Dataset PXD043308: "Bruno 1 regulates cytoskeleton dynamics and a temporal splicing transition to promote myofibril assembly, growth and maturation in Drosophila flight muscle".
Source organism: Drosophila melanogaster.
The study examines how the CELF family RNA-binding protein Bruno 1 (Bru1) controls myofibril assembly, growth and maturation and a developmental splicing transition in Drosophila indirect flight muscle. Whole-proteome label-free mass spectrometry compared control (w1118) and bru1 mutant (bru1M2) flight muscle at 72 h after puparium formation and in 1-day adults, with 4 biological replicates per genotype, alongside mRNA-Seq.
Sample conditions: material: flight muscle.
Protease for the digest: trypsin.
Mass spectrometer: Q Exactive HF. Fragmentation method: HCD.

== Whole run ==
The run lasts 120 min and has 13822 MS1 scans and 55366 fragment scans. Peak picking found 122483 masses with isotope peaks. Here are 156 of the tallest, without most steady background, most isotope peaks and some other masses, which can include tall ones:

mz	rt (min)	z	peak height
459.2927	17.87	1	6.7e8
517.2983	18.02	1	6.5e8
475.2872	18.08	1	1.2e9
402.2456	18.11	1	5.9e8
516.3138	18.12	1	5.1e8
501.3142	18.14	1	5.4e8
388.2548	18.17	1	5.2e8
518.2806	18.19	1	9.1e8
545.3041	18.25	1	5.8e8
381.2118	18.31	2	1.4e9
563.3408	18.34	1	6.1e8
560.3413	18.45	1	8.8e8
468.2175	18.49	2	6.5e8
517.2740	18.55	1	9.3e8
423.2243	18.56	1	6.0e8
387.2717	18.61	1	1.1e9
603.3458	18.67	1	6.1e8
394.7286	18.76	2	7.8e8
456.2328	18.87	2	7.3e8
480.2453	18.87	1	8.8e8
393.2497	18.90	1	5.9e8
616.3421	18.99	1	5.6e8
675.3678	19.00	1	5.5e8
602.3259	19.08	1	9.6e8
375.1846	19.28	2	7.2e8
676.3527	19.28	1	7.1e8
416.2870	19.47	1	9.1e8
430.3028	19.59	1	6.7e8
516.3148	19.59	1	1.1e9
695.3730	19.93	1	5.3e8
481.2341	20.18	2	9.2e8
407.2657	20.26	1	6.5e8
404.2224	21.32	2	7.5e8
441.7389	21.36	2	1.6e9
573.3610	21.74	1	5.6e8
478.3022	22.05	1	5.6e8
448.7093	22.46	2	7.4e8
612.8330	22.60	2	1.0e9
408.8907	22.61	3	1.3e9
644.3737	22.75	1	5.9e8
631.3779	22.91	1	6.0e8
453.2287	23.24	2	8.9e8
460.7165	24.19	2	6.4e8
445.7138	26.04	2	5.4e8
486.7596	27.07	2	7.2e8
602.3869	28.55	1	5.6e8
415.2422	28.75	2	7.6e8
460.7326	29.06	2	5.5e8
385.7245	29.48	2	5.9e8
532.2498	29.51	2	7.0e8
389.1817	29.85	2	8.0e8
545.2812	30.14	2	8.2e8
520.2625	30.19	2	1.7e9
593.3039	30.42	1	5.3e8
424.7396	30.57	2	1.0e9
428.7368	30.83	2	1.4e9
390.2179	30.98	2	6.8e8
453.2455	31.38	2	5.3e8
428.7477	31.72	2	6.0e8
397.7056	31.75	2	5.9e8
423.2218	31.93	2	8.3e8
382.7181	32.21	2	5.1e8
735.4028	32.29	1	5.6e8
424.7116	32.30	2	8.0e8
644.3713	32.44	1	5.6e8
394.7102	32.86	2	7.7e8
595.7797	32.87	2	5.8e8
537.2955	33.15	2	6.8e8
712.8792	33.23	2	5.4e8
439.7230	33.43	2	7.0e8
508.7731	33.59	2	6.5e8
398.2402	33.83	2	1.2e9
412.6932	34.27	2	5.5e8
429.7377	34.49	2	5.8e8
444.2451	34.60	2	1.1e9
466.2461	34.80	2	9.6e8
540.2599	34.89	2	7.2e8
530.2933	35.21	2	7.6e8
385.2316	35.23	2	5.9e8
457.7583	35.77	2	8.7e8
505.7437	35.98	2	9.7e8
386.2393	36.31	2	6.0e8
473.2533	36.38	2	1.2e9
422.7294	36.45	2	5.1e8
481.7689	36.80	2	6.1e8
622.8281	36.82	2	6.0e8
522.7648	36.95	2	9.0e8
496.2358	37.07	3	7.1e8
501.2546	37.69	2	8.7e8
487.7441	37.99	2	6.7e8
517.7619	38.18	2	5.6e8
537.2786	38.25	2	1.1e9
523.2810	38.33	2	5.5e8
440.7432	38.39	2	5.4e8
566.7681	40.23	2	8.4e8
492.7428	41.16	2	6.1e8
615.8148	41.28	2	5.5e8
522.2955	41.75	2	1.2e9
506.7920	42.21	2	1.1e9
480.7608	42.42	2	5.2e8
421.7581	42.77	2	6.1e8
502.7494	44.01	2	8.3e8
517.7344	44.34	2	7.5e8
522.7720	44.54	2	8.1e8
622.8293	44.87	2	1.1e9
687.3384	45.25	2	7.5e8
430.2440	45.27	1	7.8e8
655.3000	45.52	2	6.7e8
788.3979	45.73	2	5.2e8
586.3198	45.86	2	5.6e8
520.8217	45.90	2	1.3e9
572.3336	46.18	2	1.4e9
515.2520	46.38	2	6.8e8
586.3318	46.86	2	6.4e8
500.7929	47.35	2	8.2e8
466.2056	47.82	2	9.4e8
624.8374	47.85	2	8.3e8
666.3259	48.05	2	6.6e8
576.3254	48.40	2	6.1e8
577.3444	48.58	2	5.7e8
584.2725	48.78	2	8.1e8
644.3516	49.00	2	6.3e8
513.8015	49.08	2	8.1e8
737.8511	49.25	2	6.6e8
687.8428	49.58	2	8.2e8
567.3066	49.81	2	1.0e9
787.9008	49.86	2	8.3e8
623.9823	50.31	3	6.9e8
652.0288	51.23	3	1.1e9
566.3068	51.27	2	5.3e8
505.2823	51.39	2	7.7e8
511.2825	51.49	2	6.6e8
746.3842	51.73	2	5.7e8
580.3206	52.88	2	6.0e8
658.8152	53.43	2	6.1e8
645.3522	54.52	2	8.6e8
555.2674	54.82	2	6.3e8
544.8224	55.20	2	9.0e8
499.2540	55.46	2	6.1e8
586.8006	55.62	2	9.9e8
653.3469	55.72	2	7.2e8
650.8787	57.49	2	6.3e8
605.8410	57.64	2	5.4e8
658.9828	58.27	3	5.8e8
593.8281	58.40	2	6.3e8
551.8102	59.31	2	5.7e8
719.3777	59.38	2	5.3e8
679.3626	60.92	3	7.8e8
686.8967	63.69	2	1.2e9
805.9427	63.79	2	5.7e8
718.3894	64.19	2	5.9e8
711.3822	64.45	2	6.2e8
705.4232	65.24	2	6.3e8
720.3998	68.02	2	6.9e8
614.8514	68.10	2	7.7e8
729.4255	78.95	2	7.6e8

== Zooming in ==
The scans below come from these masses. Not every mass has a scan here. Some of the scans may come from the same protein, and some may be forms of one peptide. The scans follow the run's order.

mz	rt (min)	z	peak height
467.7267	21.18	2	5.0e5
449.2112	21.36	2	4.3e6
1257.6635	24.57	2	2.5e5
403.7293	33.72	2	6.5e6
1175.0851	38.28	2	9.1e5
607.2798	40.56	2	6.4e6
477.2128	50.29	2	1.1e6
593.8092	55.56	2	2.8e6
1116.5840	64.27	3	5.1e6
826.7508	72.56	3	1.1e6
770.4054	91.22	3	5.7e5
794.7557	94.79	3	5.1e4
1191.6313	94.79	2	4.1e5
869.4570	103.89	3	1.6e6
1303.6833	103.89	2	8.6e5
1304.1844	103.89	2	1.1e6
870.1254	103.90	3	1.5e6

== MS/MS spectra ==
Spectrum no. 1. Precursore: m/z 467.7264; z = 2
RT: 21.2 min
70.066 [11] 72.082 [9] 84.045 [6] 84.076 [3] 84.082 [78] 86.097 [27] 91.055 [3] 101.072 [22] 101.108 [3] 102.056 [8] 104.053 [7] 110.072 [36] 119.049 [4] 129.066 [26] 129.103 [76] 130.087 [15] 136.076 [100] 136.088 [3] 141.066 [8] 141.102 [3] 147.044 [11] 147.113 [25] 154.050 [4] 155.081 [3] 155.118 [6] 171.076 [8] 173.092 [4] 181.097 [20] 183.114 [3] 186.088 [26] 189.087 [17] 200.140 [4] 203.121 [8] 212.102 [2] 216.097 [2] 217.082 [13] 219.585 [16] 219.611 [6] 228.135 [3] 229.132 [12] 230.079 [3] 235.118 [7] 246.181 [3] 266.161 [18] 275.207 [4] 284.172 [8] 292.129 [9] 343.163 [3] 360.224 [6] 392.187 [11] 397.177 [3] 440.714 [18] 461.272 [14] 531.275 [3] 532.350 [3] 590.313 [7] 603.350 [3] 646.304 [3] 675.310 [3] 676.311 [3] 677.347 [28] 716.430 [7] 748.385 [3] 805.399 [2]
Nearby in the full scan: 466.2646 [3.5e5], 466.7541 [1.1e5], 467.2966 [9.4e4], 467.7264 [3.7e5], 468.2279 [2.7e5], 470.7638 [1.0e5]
Candidate peptides:
- KMDFEHK, 0.90
Fragment assignments:
  84.045 E-H2O immonium
  84.082 K-NH3 immonium
  101.108 a1
  102.056 E immonium
  104.053 M immonium
  110.072 H immonium
  129.103 y1-H2O
  130.087 y1-NH3
  147.113 y1
  266.161 y2-H2O
  284.172 y2
  675.310 y5

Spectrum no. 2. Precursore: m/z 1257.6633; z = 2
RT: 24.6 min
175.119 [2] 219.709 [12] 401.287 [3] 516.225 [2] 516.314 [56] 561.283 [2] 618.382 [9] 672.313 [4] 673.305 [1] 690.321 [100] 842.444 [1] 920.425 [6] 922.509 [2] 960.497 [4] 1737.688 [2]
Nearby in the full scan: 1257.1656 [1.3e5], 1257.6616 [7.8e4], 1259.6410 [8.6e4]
Candidate peptides: unidentified

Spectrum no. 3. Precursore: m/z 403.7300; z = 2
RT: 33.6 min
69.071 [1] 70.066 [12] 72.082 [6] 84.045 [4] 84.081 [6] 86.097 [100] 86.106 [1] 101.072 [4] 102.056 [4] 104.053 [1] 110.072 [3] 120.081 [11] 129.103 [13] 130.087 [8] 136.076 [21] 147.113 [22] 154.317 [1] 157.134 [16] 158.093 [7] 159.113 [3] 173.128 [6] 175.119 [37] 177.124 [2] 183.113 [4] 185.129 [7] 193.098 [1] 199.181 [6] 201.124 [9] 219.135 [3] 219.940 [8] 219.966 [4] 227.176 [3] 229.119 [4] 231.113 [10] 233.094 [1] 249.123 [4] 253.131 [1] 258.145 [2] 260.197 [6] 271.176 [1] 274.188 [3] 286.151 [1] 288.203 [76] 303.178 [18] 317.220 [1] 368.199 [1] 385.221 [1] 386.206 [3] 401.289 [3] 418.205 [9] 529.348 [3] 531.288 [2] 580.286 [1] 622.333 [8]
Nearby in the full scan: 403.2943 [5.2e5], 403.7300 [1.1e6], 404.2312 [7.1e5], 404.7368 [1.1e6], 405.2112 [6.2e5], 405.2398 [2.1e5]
Candidate peptides:
- LAGYQVR, 0.60
Fragment assignments:
  72.082 V immonium
  84.045 Q-NH3 immonium
  86.097 L/I immonium
  101.072 Q immonium
  136.076 Y immonium
  157.134 a2
  158.093 y1-NH3
  175.119 y1
  185.129 b2
  274.188 y2
  385.221 y3-NH3
  622.333 y5

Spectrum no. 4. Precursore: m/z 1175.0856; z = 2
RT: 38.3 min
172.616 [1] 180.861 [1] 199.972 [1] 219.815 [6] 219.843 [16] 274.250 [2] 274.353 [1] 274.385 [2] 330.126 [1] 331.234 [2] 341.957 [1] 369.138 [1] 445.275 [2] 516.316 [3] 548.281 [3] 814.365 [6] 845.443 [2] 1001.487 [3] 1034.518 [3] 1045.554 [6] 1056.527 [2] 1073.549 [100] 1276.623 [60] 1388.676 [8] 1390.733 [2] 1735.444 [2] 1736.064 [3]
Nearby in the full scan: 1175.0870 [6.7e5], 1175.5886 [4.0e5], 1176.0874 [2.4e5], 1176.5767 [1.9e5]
Candidate peptides: unknown

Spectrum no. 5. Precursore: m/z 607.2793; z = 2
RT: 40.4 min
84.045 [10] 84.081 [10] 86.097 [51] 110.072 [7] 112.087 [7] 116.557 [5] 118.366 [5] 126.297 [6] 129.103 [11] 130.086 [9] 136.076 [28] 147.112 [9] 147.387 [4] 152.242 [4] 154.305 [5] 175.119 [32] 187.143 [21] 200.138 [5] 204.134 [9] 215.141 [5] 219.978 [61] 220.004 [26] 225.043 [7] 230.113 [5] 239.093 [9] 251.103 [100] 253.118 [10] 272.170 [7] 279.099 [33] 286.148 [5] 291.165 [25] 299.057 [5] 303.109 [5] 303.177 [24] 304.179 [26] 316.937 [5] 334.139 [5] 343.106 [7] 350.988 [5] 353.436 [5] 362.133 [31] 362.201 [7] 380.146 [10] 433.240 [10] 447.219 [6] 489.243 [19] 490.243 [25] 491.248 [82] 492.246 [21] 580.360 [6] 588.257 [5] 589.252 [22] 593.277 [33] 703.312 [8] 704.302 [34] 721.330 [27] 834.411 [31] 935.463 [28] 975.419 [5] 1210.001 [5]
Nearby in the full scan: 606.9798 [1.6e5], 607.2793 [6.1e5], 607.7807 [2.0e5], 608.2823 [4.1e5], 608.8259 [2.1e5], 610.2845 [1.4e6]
Candidate peptides: none found

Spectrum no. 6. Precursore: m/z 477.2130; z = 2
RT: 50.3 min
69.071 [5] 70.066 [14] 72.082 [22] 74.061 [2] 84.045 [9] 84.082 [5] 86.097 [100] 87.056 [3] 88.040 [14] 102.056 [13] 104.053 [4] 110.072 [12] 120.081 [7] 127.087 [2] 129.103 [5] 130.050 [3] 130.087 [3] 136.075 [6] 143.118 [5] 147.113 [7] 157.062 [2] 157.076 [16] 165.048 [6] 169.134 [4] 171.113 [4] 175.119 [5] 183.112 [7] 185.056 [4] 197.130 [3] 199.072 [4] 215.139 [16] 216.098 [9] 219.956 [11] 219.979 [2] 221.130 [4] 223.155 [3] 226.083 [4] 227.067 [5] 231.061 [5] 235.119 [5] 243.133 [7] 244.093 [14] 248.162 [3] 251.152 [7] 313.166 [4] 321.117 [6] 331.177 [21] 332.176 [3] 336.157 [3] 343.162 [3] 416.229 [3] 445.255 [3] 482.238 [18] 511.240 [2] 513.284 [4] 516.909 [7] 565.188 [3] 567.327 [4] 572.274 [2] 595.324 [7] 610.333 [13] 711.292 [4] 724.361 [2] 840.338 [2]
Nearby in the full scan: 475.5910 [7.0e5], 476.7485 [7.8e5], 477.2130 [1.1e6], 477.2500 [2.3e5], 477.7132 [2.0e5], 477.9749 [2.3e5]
Candidate peptides: not identified

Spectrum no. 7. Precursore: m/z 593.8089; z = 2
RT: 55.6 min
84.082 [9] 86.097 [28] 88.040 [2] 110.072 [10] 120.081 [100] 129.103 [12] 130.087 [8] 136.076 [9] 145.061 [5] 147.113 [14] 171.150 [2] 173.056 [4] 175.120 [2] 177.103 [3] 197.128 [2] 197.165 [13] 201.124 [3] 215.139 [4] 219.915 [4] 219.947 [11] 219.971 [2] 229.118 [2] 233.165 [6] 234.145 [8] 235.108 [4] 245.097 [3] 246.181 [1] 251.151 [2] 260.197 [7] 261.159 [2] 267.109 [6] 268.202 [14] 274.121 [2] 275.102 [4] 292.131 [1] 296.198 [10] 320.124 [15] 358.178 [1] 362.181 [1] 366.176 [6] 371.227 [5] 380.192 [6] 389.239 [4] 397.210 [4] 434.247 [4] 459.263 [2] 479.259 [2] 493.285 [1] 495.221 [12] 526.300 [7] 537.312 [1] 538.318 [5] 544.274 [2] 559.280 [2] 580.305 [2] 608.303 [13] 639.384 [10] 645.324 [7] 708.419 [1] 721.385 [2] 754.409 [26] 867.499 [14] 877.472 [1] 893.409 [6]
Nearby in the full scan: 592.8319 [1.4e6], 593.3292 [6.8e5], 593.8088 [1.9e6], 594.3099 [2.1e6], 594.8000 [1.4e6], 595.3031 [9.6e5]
Candidate peptides:
- DGFIDLHELK, 0.99
Fragment assignments:
  84.082 K-NH3 immonium
  86.097 L/I immonium
  88.040 a1
  110.072 H immonium
  120.081 F immonium
  129.103 y1-H2O
  130.087 y1-NH3
  145.061 a2
  147.113 y1
  173.056 b2
  201.124 ID-CO internal
  229.118 ID internal
  233.165 FI-CO internal
  251.151 LH internal
  260.197 y2
  261.159 FI internal
  267.109 HE internal
  292.131 a3
  320.124 b3
  362.181 LHE-H2O internal
  366.176 DLH internal
  371.227 y3-H2O
  380.192 LHE internal
  389.239 y3
  434.247 y7 2+
  479.259 IDLH internal
  495.221 DLHE internal
  526.300 y4
  639.384 y5
  754.409 y6
  867.499 y7

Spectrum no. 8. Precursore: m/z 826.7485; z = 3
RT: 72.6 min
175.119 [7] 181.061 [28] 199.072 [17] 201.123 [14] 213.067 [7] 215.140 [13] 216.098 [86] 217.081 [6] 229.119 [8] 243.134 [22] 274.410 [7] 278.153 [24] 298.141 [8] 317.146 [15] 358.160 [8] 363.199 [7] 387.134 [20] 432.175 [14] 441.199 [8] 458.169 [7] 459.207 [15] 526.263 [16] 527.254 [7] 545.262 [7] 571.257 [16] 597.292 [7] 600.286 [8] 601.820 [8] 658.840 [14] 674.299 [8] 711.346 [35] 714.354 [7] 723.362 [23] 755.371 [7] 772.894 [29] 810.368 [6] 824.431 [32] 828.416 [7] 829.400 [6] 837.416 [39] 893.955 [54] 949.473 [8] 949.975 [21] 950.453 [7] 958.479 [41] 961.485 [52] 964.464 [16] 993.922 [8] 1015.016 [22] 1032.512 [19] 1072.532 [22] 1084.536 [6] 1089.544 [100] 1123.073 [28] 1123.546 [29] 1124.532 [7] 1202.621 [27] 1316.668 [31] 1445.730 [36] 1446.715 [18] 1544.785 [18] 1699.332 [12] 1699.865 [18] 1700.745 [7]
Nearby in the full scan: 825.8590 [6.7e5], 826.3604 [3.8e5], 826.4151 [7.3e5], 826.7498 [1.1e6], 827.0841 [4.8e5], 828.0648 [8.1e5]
Candidate peptides:
- ESDLQSRAEIM[Oxidation]LQQAAKLN[Deamidated]C[Carbamidomethyl]R, 0.20
- ESDLQSRAEIM[Oxidation]LQQ[Deamidated]AAKLNC[Carbamidomethyl]R, 0.05
Fragment assignments under the best match:
  175.119 y1
  199.072 b2-H2O
  217.081 b2
  601.820 y10 2+
  723.362 y12-NH3 2+
  949.473 b17-H2O 2+
  949.975 b17-NH3 2+
  958.479 b17 2+
  961.485 y8
  1015.016 b18 2+
  1072.532 b19 2+
  1089.544 y9
  1202.621 y10
  1445.730 y12-NH3

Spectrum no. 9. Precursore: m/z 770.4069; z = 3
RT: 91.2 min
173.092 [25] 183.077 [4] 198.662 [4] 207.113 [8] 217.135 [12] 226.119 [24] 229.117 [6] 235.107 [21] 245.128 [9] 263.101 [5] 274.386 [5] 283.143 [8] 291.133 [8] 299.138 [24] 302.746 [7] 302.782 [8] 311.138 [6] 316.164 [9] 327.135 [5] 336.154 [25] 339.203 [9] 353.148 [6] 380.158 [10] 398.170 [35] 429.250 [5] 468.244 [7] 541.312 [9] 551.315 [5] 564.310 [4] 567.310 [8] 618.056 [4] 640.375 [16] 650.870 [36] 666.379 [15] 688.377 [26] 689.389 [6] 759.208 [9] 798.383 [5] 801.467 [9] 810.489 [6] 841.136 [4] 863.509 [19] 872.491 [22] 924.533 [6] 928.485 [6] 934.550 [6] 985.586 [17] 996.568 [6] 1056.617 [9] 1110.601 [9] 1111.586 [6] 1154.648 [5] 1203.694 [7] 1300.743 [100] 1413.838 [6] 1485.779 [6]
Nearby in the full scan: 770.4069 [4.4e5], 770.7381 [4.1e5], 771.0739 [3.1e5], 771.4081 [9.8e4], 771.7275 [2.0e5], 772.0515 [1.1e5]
Candidate peptides:
- TAYYSFYLPFALALHLAGYK, 0.99
Fragment assignments:
  173.092 b2
  207.113 AY-CO internal
  217.135 PF-CO internal
  235.107 AY internal
  245.128 PF internal
  283.143 FY-CO internal
  299.138 YY-CO internal
  311.138 FY internal
  316.164 PFA internal
  327.135 YY internal
  336.154 b3
  398.170 AYY internal
  429.250 LPFA internal
  551.315 y5
  650.870 y12 2+
  688.377 y6
  801.467 y7
  872.491 y8
  985.586 y9
  1056.617 y10
  1203.694 y11
  1300.743 y12
  1413.838 y13

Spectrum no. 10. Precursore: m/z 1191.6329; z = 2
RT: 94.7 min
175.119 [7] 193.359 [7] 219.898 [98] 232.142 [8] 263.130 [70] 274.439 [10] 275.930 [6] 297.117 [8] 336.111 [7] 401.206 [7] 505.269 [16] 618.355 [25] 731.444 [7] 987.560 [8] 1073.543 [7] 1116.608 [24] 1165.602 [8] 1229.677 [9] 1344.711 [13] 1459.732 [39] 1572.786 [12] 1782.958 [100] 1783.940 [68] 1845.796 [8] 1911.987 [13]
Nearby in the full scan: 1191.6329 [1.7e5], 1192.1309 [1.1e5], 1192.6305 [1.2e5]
Candidate peptides:
- AQTGLEPLLDDIEQQILTATGR, 0.99
Fragment assignments:
  175.119 y1
  232.142 y2
  401.206 TGLE internal
  505.269 y5
  618.355 y6
  731.444 y7
  987.560 y9
  1116.608 y10
  1229.677 y11
  1344.711 y12
  1459.732 y13
  1782.958 y16
  1911.987 y17

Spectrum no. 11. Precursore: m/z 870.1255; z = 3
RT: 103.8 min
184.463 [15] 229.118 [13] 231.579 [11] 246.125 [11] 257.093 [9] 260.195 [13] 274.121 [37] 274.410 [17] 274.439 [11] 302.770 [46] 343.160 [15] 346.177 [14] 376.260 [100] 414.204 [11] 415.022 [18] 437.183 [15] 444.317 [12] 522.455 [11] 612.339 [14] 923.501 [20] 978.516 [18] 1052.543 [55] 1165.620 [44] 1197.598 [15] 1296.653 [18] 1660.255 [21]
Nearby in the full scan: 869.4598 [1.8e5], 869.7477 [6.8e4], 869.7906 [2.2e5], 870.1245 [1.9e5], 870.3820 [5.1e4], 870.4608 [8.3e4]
Candidate peptides:
- VENVGLTAINDALMIENAMYAILK selected as M+2, 0.90
Fragment assignments:
  229.118 b2
  260.195 y2
  343.160 b3
  437.183 AMYA internal
  444.317 y4
  612.339 b6
  923.501 y8
  1052.543 y9
  1165.620 y10
  1197.598 b12
  1296.653 y11

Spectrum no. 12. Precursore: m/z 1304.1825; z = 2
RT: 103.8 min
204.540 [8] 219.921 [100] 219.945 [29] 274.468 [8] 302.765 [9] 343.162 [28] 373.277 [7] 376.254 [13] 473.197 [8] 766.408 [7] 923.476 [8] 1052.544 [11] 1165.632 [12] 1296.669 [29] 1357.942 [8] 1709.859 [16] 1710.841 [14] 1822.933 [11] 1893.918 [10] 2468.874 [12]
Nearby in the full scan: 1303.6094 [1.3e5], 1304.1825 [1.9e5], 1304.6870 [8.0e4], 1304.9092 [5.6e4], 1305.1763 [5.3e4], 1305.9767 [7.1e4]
Candidate peptides:
- VENVGLTAINDALMIENAMYAILK selected as M+1, 0.90
Fragment assignments:
  343.162 b3
  373.277 y3
  766.408 b8-H2O
  1052.544 y9
  1165.632 y10
  1296.669 y11
  1709.859 y15
  1822.933 y16

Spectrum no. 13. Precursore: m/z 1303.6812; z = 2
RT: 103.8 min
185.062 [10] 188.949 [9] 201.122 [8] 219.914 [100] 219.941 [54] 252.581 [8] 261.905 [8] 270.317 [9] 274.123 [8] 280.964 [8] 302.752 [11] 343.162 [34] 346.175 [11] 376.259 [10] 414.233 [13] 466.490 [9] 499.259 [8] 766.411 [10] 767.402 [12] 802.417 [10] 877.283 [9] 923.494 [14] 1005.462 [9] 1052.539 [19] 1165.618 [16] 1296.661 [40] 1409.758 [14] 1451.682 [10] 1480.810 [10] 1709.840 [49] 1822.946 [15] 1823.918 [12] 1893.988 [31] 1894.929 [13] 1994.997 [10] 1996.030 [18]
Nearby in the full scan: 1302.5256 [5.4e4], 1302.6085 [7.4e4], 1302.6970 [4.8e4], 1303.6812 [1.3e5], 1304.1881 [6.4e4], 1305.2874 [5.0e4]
Candidate peptides:
- VENVGLTAINDALMIENAMYAILK, 0.99
Fragment assignments:
  201.122 a2
  343.162 b3
  499.259 b5
  766.411 b8-H2O
  767.402 b8-NH3
  923.494 y8
  1052.539 y9
  1165.618 y10
  1296.661 y11
  1409.758 y12
  1480.810 y13
  1709.840 y15
  1822.946 y16
  1893.988 y17
  1994.997 y18

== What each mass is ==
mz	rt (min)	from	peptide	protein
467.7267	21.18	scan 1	KMDFEHK	Short/branched chain specific acyl-CoA dehydrogenase, mitochondrial (Q9VVU1)
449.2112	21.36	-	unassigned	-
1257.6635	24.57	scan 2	unassigned	-
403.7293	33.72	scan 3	LAGYQVR (uncertain)	Fim, if the peptide is right
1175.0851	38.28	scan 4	unassigned	-
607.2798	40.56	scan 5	unassigned	-
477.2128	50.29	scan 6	unassigned	-
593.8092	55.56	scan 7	DGFIDLHELK	Fim
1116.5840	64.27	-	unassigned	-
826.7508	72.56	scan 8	ESDLQSRAEIM[Oxidation]LQQAAKLN[Deamidated]C[Carbamidomethyl]R (only a guess)	Fim, if the peptide is right
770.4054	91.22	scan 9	TAYYSFYLPFALALHLAGYK	Fpps
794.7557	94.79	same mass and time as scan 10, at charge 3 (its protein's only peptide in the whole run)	AQTGLEPLLDDIEQQILTATGR	RE67480p (Q8SYD1) (rests on one peptide)
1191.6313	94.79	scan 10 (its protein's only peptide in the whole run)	AQTGLEPLLDDIEQQILTATGR	RE67480p (Q8SYD1) (rests on one peptide)
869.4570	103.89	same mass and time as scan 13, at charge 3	VENVGLTAINDALMIENAMYAILK	Fpps
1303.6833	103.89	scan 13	VENVGLTAINDALMIENAMYAILK	Fpps
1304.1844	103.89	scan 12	VENVGLTAINDALMIENAMYAILK selected as M+1	Fpps
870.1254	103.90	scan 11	VENVGLTAINDALMIENAMYAILK selected as M+2	Fpps

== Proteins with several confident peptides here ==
- Scans 9, 11, 12 and 13: 2 peptides of Farnesyl pyrophosphate synthase (Fpps, Q7KN61). These scans cover residues 190-213 and 267-286 of its 419 residues.